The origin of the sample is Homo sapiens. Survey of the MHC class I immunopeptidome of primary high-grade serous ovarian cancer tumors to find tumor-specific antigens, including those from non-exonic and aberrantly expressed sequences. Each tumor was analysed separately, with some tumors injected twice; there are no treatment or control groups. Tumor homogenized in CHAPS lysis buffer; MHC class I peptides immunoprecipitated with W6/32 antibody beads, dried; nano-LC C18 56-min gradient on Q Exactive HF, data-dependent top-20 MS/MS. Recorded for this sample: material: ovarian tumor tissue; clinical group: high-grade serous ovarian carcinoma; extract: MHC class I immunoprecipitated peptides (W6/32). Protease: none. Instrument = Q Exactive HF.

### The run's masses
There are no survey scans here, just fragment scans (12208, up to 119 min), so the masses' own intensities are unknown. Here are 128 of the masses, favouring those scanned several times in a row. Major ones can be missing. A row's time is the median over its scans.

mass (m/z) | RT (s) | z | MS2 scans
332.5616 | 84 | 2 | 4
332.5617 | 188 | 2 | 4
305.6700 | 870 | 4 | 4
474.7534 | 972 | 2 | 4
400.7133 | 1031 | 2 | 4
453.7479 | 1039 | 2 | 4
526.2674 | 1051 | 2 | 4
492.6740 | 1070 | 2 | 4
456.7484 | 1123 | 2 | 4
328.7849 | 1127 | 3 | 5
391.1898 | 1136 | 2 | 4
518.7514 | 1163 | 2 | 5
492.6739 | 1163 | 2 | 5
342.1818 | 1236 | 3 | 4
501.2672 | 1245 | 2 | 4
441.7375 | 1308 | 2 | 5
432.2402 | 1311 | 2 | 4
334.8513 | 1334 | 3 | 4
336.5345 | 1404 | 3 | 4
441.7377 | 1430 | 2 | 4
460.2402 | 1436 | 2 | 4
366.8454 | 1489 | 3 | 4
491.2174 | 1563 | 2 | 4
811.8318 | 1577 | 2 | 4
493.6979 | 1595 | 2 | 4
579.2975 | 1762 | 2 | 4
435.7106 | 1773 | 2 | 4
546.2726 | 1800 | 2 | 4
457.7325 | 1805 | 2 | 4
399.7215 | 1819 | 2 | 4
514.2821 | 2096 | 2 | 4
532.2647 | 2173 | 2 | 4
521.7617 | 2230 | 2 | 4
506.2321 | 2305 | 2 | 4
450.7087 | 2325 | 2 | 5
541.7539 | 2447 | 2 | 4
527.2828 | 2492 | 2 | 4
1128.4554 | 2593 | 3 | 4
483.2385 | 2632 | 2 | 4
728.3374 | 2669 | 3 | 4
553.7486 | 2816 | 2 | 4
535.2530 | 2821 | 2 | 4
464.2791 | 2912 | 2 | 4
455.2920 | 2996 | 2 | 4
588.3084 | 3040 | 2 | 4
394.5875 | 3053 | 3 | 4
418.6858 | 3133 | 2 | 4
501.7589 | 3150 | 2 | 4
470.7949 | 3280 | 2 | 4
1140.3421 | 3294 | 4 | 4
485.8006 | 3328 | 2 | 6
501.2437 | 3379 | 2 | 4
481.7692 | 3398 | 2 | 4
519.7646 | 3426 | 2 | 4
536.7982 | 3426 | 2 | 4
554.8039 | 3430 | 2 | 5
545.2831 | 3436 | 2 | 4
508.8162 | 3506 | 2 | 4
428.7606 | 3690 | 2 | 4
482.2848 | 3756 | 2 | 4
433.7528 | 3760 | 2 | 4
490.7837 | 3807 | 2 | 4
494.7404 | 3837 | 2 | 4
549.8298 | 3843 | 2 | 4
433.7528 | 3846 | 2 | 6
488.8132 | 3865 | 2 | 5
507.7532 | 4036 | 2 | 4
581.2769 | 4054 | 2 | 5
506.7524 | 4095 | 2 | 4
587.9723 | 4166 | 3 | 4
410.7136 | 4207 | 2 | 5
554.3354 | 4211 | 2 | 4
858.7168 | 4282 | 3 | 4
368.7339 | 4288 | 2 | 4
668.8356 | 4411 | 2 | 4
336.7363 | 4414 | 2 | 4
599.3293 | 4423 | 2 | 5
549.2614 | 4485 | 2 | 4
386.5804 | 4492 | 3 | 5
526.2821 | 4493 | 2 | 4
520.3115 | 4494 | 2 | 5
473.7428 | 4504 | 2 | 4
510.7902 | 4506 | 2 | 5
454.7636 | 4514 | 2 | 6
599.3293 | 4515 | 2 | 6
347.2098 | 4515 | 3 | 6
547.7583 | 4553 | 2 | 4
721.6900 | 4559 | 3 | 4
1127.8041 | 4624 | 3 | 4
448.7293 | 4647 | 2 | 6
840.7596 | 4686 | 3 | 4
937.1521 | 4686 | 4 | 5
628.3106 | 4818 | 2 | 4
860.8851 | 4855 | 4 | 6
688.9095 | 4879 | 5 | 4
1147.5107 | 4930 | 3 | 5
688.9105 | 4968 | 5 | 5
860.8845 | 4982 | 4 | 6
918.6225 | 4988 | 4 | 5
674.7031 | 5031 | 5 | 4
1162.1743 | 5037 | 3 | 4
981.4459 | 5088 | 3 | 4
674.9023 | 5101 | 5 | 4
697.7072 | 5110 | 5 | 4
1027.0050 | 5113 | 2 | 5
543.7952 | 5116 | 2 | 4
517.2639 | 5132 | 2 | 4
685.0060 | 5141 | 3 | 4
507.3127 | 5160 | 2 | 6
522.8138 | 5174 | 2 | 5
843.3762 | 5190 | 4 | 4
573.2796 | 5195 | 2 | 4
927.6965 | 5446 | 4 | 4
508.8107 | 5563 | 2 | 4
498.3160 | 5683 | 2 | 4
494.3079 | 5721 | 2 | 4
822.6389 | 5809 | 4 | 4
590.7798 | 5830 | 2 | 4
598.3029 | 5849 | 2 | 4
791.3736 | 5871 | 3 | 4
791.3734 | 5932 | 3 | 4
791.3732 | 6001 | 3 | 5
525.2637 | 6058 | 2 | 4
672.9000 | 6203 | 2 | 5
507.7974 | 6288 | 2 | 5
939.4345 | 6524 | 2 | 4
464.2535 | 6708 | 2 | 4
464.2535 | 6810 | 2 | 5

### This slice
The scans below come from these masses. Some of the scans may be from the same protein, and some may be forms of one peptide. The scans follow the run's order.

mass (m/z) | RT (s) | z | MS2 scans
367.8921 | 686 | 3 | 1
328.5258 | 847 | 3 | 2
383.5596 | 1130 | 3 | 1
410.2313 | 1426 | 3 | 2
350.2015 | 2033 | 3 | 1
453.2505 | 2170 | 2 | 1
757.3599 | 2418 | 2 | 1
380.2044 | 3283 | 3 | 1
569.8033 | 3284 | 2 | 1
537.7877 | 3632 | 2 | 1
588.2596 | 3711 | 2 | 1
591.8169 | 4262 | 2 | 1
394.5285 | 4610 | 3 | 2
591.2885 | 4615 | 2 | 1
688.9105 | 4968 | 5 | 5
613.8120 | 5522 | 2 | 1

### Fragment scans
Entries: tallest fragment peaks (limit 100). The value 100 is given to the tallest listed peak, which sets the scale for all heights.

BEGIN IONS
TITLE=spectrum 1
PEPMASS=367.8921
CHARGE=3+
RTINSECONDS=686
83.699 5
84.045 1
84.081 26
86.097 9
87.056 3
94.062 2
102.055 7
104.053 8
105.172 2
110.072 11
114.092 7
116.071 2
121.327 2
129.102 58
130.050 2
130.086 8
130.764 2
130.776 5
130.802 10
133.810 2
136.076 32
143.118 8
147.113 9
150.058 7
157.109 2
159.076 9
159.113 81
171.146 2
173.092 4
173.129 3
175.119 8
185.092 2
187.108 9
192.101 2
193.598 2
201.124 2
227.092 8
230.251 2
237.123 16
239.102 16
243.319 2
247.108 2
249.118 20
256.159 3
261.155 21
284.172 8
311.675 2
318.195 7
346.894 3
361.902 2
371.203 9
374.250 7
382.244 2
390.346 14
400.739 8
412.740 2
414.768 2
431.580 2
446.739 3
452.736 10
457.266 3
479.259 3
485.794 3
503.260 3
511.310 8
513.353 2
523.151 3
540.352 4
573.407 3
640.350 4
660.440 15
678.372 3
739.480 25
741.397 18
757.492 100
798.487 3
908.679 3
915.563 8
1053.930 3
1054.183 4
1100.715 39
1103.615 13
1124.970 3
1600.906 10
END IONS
Interpretation: SVSAPSKKVAK, probability 99%
From: Double-stranded RNA-specific adenosine deaminase (ADAR, P55265)
Annotated peaks: 84.08 is imm. K-NH3 | 129.10 is y1-H2O | 130.09 is y1-NH3 | 147.11 is y1 | 159.11 is y3++ | 187.11 is b2 | 201.12 is y2-NH3 | 414.77 is y8++ | 540.35 is internal PSKKV | 573.41 is y5 | 660.44 is y6 | 739.48 is y7-H2O | 757.49 is y7 | 915.56 is y9

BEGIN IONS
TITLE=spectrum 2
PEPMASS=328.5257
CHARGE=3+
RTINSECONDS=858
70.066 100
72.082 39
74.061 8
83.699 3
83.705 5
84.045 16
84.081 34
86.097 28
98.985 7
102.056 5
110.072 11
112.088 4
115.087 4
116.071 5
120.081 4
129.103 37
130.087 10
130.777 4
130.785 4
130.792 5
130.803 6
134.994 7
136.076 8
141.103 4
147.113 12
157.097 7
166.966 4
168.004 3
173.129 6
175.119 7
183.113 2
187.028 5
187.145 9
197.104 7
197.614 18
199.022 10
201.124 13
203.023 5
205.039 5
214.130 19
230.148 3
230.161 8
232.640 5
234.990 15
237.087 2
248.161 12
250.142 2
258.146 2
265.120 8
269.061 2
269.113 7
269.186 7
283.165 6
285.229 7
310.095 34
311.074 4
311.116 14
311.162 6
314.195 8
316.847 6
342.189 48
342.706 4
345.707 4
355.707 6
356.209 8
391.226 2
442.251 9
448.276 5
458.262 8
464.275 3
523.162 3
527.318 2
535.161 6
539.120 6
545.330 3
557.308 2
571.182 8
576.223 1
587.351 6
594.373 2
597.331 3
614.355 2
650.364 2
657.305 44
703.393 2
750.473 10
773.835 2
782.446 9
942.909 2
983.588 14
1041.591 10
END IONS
Interpretation: GRQPPTVTK, probability 99%
From: BRCA2-interacting transcriptional repressor EMSY (EMSY, Q7Z589)
Annotated peaks: 70.07 is imm. P | 72.08 is imm. V | 74.06 is y1++ | 84.05 is imm. Q-NH3 | 84.08 is imm. K-NH3 | 112.09 is imm. R-NH3 | 116.07 is y2-NH3++ | 129.10 is y1-H2O | 130.09 is y1-NH3 | 147.11 is y1 | 197.10 is b2-NH3 | 214.13 is b2 | 230.15 is y2-H2O | 248.16 is y2 | 314.20 is a3 | 342.19 is b3 | 448.28 is y4 | 527.32 is y5-H2O | 545.33 is y5

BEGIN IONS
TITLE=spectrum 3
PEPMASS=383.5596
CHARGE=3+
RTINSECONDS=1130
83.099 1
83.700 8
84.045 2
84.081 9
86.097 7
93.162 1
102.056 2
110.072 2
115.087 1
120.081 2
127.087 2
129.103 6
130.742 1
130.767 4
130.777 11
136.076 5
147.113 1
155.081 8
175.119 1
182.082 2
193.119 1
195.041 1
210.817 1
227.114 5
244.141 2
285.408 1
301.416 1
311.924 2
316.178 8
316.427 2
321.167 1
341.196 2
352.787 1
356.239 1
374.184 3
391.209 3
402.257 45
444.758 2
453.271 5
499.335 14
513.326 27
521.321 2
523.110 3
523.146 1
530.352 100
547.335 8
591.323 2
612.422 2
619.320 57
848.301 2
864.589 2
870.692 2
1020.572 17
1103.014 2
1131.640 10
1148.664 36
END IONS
Interpretation: SRFLDARRK, probability 90%
From: Pre-B-cell leukemia transcription factor 1 (PBX1, P40424) (or a close relative)
Annotated peaks: 84.08 is imm. K-NH3 | 86.10 is imm. L/I | 120.08 is imm. F | 129.10 is y1-H2O | 147.11 is y1 | 227.11 is b2-NH3 | 244.14 is b2 | 374.18 is b3-NH3 | 391.21 is b3 | 444.76 is y7-NH3++ | 453.27 is y7++ | 513.33 is y4-NH3 | 530.35 is y4 | 591.32 is a5 | 619.32 is b5 | 1148.66 is precursor

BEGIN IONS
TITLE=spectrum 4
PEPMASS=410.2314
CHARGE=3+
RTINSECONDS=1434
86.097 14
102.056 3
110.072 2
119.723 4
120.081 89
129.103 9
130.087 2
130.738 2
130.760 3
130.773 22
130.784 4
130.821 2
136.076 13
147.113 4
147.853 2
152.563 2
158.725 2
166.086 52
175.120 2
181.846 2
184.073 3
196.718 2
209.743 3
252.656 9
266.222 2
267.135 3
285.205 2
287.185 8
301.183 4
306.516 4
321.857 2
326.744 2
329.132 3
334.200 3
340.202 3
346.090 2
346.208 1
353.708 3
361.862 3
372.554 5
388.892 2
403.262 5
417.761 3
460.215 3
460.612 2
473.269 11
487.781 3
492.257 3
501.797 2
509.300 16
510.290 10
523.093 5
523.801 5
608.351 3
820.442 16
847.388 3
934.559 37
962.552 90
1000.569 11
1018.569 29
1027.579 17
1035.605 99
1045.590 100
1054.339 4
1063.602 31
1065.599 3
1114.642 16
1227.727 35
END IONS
Interpretation: KRKRTYETF, probability 90%
From: Transcription factor p65 (RELA, Q04206)
Annotated peaks: 102.06 is imm. E | 120.08 is imm. F | 136.08 is imm. Y | 166.09 is y1 | 267.14 is y2 | 285.21 is b2 | 473.27 is b7-NH3++ | 934.56 is a7 | 962.55 is b7 | 1035.61 is a8 | 1045.59 is b8-H2O | 1063.60 is b8

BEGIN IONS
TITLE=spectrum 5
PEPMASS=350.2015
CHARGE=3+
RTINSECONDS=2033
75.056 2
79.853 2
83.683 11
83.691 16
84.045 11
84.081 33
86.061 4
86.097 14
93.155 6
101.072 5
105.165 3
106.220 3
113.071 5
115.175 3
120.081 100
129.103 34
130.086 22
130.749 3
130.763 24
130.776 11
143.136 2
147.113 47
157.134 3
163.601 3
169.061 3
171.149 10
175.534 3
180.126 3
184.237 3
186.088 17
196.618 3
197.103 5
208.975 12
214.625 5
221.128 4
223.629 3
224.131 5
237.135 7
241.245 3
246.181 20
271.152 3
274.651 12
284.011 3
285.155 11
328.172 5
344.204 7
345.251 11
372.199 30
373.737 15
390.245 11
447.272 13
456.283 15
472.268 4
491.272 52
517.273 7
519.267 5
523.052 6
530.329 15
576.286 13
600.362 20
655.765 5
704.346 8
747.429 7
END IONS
Interpretation: GRGTFGQVVK, probability 99%
From: Homeodomain-interacting protein kinase 3 (HIPK3, Q9H422) (or a close relative)
Annotated peaks: 84.05 is imm. Q-NH3 | 84.08 is imm. K-NH3 | 101.07 is imm. Q | 120.08 is imm. F | 129.10 is y1-H2O | 130.09 is y1-NH3 | 147.11 is y1 | 186.09 is internal GQ | 197.10 is b2-NH3 | 246.18 is y2 | 271.15 is b3 | 285.16 is internal GQV | 344.20 is a4 | 345.25 is y3 | 372.20 is b4 | 456.28 is y4-NH3 | 491.27 is a5 | 519.27 is b5 | 530.33 is y5 | 576.29 is b6 | 704.35 is b7

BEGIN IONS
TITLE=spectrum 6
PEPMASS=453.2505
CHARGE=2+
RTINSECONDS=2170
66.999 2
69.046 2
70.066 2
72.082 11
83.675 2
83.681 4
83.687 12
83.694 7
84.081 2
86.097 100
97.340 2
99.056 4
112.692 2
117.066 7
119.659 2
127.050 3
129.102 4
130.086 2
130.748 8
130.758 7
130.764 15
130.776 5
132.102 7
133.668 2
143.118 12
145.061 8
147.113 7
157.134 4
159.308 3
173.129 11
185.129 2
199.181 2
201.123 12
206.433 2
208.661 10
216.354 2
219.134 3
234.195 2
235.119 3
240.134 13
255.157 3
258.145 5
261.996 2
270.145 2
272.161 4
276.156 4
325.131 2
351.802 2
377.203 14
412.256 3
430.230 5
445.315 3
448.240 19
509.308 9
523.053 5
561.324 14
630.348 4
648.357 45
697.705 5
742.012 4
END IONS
Interpretation: GSLSIATEK, probability 99%
From: Membrane-spanning 4-domains subfamily A member 6A (MS4A6A, Q9H2W1)
Annotated peaks: 84.08 is imm. K-NH3 | 86.10 is imm. L/I | 117.07 is a2 | 127.05 is b2-H2O | 129.10 is y1-H2O | 130.09 is y1-NH3 | 145.06 is b2 | 147.11 is y1 | 157.13 is internal IA-CO | 173.13 is internal SL-CO | 185.13 is internal IA | 201.12 is internal SL | 240.13 is b3-H2O | 258.15 is b3 | 272.16 is y5-H2O++ | 276.16 is y2 | 377.20 is y3 | 430.23 is y4-H2O | 448.24 is y4 | 561.32 is y5 | 630.35 is b7 | 648.36 is y6

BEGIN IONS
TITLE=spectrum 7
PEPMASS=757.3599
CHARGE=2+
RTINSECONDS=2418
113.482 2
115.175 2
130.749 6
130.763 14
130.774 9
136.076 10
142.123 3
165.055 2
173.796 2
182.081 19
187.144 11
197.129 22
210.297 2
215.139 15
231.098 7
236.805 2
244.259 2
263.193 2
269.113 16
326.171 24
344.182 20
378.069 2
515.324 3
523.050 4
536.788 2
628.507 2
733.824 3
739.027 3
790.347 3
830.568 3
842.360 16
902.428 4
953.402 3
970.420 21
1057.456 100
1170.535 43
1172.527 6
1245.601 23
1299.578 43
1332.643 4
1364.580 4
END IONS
Interpretation: LTELSQNRSSESY, probability 99%
From: Vacuolar protein sorting-associated protein 8 homolog (VPS8, Q8N3P4)
Annotated peaks: 136.08 is imm. Y | 182.08 is y1 | 187.14 is a2 | 197.13 is b2-H2O | 215.14 is b2 | 231.10 is internal TE | 269.11 is y2 | 326.17 is b3-H2O | 344.18 is b3 | 842.36 is y7 | 953.40 is y8-NH3 | 970.42 is y8 | 1057.46 is y9 | 1170.54 is y10 | 1245.60 is b11 | 1299.58 is y11 | 1332.64 is b12

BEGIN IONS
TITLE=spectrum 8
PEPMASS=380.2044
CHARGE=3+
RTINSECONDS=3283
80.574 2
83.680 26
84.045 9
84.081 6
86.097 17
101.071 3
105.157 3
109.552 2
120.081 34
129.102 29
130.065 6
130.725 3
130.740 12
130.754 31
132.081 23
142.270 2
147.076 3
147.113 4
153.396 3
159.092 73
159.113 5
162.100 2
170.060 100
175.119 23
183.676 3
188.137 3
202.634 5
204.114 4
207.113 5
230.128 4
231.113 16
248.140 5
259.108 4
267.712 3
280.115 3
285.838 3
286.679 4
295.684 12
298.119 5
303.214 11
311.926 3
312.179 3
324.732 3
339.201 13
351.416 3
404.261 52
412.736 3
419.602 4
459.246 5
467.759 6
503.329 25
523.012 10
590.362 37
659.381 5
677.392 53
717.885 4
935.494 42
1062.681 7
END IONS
Interpretation: WQFSSVTKR, probability 99%
From: Signal transducer and activator of transcription 1-alpha/beta (STAT1, P42224)
Annotated peaks: 84.05 is imm. Q-NH3 | 84.08 is imm. K-NH3 | 101.07 is imm. Q | 120.08 is imm. F | 159.09 is imm. W | 175.12 is y1 | 202.63 is y3++ | 286.68 is y5-H2O++ | 295.68 is y5++ | 298.12 is b2-NH3 | 303.21 is y2 | 339.20 is y6++ | 404.26 is y3 | 412.74 is y7++ | 467.76 is y8-H2O++ | 503.33 is y4 | 590.36 is y5 | 659.38 is y6-H2O | 677.39 is y6 | 935.49 is y8-NH3

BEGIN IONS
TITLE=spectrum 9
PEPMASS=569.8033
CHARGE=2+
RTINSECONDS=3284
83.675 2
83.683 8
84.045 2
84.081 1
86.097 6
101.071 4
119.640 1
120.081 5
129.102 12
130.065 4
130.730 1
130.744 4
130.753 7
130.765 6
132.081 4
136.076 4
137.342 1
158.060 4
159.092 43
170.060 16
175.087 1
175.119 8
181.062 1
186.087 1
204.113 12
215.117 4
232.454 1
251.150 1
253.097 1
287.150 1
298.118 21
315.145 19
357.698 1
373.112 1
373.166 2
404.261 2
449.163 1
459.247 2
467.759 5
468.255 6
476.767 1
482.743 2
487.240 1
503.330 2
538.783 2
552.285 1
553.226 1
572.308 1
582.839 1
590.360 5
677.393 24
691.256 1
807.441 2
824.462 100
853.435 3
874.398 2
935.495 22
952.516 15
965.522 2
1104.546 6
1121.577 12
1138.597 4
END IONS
The same neutral mass as scan 8, in a different charge state and at about the same time. Recurring here: that scan's y1, y3, y4, y5 and y6.
Interpretation: WQFSSVTKR, probability 99%
From: Signal transducer and activator of transcription 1-alpha/beta (STAT1, P42224)
Annotated peaks: 84.05 is imm. Q-NH3 | 84.08 is imm. K-NH3 | 101.07 is imm. Q | 120.08 is imm. F | 159.09 is imm. W | 175.12 is y1 | 287.15 is a2 | 298.12 is b2-NH3 | 315.15 is b2 | 404.26 is y3 | 467.76 is y8-H2O++ | 468.26 is y8-NH3++ | 476.77 is y8++ | 482.74 is b8++ | 503.33 is y4 | 590.36 is y5 | 677.39 is y6 | 807.44 is y7-NH3 | 824.46 is y7 | 935.50 is y8-NH3 | 952.52 is y8 | 1138.60 is precursor

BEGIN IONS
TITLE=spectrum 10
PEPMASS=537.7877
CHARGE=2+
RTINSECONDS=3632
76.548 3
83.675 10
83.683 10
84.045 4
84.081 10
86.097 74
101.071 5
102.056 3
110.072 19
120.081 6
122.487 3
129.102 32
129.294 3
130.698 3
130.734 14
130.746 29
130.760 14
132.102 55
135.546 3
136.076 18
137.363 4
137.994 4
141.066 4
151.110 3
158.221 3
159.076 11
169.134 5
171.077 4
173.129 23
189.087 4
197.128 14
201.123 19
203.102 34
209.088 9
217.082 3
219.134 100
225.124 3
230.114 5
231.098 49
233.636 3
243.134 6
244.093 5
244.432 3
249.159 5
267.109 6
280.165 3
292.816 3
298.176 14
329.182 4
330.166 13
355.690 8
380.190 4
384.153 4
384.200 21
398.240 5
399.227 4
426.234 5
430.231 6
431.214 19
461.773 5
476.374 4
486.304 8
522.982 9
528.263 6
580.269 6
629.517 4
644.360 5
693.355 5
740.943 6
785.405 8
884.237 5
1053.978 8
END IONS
Interpretation: TEVTPVTGASL, probability 99%
From: Double-stranded RNA-specific adenosine deaminase (ADAR, P55265)
Annotated peaks: 84.05 is imm. E-H2O | 86.10 is imm. L/I | 102.06 is imm. E | 132.10 is y1 | 141.07 is internal TG-H2O | 159.08 is internal TG | 169.13 is internal PV-CO | 197.13 is internal PV | 201.12 is y2-H2O | 203.10 is a2 | 219.13 is y2 | 230.11 is internal TGA | 231.10 is b2 | 280.17 is internal VTP-H2O | 298.18 is internal VTP | 329.18 is y4-H2O | 330.17 is b3 | 399.23 is internal TPVT | 426.23 is internal PVTGA | 430.23 is y5-H2O | 431.21 is b4 | 528.26 is b5 | 644.36 is y7 | 785.41 is b8

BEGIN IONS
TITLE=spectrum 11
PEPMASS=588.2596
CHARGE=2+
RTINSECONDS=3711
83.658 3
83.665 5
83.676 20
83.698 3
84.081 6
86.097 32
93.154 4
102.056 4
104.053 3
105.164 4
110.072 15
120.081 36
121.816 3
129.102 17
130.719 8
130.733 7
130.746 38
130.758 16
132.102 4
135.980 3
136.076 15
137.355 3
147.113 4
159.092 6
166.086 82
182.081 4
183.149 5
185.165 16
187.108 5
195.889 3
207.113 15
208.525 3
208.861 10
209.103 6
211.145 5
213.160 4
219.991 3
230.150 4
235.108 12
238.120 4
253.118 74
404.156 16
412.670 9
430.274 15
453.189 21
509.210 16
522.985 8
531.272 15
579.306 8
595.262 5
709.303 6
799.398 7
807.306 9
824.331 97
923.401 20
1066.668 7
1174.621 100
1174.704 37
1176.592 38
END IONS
Interpretation: WEHAANDVSF, probability 99%
From: Signal transducer and activator of transcription 1-alpha/beta (STAT1, P42224)
Annotated peaks: 102.06 is imm. E | 110.07 is imm. H | 120.08 is imm. F | 159.09 is imm. W | 166.09 is y1 | 187.11 is internal VS | 209.10 is internal HA | 235.11 is y2-H2O | 253.12 is y2 | 404.16 is b7-NH3++ | 412.67 is b7++ | 453.19 is b3 | 595.26 is b5 | 709.30 is b6 | 807.31 is b7-NH3 | 824.33 is b7 | 923.40 is b8

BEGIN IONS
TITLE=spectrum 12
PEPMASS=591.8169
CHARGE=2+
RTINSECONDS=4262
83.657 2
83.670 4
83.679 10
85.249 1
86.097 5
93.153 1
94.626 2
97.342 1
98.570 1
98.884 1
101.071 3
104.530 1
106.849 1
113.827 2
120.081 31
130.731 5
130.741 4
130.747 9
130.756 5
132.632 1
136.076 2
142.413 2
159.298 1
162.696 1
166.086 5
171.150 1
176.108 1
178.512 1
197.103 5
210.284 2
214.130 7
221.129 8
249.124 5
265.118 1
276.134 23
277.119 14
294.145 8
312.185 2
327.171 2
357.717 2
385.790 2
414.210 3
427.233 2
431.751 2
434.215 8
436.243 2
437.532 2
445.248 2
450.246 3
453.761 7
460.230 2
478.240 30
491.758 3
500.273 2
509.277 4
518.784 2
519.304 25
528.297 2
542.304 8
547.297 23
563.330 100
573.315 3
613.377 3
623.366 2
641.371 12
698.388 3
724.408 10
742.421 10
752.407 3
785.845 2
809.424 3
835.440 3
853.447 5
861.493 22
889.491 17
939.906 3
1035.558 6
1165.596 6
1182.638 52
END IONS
Interpretation: GRAEKVTFQF, probability 99%
From: Sorting and assembly machinery component 50 homolog (SAMM50, Q9Y512)
Annotated peaks: 101.07 is imm. Q | 120.08 is imm. F | 166.09 is y1 | 197.10 is b2-NH3 | 214.13 is b2 | 276.13 is y2-H2O | 277.12 is y2-NH3 | 294.15 is y2 | 312.19 is b6-H2O++ | 414.21 is b4 | 436.24 is b8-H2O++ | 445.25 is b8++ | 500.27 is b9-H2O++ | 509.28 is b9++ | 542.30 is b5 | 613.38 is a6 | 623.37 is b6-H2O | 641.37 is b6 | 724.41 is b7-H2O | 742.42 is b7 | 861.49 is a8 | 889.49 is b8

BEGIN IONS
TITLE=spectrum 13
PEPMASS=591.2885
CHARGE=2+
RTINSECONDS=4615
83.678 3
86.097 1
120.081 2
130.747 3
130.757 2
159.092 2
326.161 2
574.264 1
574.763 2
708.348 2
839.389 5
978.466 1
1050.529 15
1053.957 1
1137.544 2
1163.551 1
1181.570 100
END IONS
Interpretation: WRMGPRFTM, probability 90%
From: Coiled-coil domain-containing protein 80 (CCDC80, Q76M96)
Annotated peaks: 120.08 is imm. F | 159.09 is imm. W | 326.16 is b2-NH3 | 708.35 is y6 | 839.39 is y7 | 978.47 is y8-NH3 | 1181.57 is precursor

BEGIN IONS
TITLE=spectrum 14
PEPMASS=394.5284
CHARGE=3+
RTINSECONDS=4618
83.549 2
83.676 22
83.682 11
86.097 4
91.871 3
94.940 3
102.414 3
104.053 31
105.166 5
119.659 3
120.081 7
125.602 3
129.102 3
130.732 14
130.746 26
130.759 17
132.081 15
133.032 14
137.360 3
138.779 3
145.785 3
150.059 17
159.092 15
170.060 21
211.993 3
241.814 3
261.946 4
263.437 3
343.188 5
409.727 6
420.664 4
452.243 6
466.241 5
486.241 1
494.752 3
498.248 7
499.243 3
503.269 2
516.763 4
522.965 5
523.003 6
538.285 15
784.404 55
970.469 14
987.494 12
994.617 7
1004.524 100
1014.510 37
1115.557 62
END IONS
Interpretation: WRMGPRFTM, probability 99%
From: Coiled-coil domain-containing protein 80 (CCDC80, Q76M96)
Annotated peaks: 104.05 is imm. M | 120.08 is imm. F | 150.06 is y1 | 159.09 is imm. W | 343.19 is b2 | 466.24 is b7++ | 498.25 is y8++ | 516.76 is b8++ | 784.40 is b6 | 1014.51 is b8-H2O

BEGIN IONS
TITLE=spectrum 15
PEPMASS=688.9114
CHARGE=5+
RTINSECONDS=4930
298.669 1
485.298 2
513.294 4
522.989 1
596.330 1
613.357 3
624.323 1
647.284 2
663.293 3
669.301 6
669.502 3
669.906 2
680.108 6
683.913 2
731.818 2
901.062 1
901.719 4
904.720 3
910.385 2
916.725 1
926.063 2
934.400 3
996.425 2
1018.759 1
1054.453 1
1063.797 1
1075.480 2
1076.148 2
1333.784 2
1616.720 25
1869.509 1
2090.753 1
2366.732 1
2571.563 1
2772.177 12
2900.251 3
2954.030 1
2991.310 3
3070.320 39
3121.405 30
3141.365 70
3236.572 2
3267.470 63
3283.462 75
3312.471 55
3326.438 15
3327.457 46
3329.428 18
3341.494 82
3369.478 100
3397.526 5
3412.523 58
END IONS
Interpretation: unknown

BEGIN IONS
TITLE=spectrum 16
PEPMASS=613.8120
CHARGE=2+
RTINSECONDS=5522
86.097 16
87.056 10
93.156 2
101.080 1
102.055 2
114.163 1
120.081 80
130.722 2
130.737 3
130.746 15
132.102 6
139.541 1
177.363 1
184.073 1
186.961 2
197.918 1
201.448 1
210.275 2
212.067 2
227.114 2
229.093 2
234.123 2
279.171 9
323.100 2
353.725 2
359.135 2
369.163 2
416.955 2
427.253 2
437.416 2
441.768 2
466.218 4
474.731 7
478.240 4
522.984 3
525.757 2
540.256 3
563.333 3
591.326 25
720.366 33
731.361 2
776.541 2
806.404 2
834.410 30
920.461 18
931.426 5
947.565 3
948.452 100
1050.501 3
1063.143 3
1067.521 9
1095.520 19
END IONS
Interpretation: SRFSLENNFL, probability 99%
From: Signal transducer and activator of transcription 1-alpha/beta (STAT1, P42224)
Annotated peaks: 86.10 is imm. L/I | 87.06 is imm. N | 102.06 is imm. E | 120.08 is imm. F | 132.10 is y1 | 227.11 is b2-NH3 | 229.09 is internal NN | 279.17 is y2 | 466.22 is b8-NH3++ | 474.73 is b8++ | 478.24 is b4 | 563.33 is a5 | 591.33 is b5 | 720.37 is b6 | 834.41 is b7 | 920.46 is a8 | 931.43 is b8-NH3 | 948.45 is b8 | 1067.52 is a9 | 1095.52 is b9

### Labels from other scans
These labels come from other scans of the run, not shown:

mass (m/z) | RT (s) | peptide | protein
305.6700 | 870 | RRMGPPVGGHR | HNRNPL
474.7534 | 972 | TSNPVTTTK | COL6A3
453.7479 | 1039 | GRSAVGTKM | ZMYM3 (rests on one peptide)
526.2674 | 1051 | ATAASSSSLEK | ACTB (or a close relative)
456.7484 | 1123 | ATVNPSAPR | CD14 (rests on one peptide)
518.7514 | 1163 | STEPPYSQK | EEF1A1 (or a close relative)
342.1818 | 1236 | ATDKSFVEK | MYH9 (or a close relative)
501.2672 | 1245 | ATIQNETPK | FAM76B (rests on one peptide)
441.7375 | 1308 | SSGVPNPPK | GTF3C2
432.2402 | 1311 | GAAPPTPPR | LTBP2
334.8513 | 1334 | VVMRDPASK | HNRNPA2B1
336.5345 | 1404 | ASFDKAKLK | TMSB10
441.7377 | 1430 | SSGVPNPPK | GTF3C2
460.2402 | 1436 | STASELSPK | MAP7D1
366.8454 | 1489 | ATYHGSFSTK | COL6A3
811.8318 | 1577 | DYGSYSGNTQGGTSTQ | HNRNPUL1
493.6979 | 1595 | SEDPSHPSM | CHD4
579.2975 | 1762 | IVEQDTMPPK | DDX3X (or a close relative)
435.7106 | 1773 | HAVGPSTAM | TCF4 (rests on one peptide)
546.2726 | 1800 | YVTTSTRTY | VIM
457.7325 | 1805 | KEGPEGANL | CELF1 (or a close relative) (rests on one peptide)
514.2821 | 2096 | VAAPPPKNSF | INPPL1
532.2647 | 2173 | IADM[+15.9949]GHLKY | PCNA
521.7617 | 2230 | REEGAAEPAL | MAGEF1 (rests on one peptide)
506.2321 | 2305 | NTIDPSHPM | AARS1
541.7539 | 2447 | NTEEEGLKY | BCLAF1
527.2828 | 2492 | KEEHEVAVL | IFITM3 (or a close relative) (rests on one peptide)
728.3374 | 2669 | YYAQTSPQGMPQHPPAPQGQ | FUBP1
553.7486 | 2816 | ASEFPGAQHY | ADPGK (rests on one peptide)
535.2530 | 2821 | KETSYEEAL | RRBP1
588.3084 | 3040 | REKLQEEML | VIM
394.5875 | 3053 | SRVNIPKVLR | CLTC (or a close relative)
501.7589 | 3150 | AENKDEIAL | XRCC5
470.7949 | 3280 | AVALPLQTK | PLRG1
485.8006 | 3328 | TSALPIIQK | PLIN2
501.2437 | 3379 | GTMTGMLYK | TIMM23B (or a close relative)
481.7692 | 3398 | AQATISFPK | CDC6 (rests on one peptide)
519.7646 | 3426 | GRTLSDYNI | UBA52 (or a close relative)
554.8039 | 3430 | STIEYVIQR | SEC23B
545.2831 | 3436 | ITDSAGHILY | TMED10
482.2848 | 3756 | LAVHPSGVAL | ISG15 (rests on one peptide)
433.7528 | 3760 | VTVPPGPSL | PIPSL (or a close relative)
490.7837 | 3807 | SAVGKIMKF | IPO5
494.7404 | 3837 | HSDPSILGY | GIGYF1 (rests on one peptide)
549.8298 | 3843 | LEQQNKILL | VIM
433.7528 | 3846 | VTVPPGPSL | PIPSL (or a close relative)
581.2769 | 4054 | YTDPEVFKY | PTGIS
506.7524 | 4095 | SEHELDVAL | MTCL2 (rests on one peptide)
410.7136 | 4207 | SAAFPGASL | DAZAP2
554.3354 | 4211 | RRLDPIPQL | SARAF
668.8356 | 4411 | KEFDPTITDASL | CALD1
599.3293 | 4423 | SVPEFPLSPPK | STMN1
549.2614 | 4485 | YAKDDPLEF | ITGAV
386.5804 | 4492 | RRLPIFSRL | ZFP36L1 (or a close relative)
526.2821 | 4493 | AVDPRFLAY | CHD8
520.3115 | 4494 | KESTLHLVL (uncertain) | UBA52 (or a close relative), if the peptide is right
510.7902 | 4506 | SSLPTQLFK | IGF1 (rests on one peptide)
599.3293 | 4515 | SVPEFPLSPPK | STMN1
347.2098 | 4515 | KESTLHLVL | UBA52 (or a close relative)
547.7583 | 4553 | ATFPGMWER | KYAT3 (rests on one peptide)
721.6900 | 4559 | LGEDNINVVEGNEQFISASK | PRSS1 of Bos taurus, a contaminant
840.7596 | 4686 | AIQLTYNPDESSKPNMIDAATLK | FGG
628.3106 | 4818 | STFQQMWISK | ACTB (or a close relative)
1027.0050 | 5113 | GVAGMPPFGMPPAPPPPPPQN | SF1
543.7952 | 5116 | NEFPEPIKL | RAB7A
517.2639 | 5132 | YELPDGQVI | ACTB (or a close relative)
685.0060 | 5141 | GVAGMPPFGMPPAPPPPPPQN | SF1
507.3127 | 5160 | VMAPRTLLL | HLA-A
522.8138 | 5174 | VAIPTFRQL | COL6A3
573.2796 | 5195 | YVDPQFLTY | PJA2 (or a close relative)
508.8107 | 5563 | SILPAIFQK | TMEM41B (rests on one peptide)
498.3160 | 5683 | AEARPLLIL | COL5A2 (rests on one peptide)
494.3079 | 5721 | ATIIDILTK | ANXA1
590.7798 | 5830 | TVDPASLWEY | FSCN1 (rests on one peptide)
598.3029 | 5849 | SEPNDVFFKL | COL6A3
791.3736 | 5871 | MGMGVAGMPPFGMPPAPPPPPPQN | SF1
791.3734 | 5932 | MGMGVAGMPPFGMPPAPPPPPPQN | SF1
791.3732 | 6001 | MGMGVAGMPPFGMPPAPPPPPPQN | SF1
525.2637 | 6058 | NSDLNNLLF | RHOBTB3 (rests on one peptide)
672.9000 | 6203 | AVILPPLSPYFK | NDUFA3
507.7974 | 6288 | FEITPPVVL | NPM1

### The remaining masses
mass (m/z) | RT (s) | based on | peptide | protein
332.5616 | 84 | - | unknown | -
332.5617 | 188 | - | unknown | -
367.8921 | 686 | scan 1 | SVSAPSKKVAK | ADAR
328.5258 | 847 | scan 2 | GRQPPTVTK | EMSY
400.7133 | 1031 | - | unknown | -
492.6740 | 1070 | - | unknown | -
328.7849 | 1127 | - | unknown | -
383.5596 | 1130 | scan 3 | SRFLDARRK | PBX1 (or a close relative)
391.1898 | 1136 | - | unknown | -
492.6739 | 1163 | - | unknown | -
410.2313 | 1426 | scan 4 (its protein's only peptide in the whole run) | KRKRTYETF | RELA (rests on one peptide)
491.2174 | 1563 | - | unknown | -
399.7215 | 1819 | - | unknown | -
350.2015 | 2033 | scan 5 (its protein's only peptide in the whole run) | GRGTFGQVVK | HIPK3 (or a close relative) (rests on one peptide)
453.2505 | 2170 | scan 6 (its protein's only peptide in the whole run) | GSLSIATEK | MS4A6A (rests on one peptide)
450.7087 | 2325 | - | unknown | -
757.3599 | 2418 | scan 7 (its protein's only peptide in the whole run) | LTELSQNRSSESY | VPS8 (rests on one peptide)
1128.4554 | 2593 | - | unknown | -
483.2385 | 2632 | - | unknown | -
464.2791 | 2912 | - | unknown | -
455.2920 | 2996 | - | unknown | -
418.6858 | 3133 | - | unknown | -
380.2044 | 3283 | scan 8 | WQFSSVTKR | STAT1
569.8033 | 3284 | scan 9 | WQFSSVTKR | STAT1
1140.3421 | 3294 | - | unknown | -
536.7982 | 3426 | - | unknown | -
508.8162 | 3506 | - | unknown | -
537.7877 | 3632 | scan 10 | TEVTPVTGASL | ADAR
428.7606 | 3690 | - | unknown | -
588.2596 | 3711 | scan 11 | WEHAANDVSF | STAT1
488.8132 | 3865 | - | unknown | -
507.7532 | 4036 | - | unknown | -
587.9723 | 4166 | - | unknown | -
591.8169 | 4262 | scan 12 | GRAEKVTFQF | SAMM50
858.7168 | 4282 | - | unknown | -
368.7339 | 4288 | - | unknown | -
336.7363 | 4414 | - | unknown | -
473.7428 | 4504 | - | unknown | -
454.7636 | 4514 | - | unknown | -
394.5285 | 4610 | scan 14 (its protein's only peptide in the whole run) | WRMGPRFTM | CCDC80 (rests on one peptide)
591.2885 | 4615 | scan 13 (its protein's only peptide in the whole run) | WRMGPRFTM | CCDC80 (rests on one peptide)
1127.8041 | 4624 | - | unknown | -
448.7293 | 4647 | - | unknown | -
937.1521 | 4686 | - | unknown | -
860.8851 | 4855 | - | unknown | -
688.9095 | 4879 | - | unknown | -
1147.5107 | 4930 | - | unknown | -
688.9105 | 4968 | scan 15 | unknown | -
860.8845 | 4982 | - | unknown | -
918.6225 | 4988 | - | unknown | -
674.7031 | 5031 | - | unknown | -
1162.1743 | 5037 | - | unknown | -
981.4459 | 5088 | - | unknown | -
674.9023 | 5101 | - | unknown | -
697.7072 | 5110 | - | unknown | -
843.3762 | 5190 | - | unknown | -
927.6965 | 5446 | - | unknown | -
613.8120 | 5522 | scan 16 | SRFSLENNFL | STAT1
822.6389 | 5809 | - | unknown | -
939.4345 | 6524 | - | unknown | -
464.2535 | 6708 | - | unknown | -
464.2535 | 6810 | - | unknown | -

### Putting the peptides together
- Scans 1 and 10: 2 peptides of Double-stranded RNA-specific adenosine deaminase (ADAR, P55265). These scans cover residues 659-669 and 805-815 of its 1226 residues.
- Scans 8, 9, 11 and 16: 3 peptides of Signal transducer and activator of transcription 1-alpha/beta (STAT1, P42224). These scans cover residues 43-52, 69-78 and 504-512 of its 750 residues.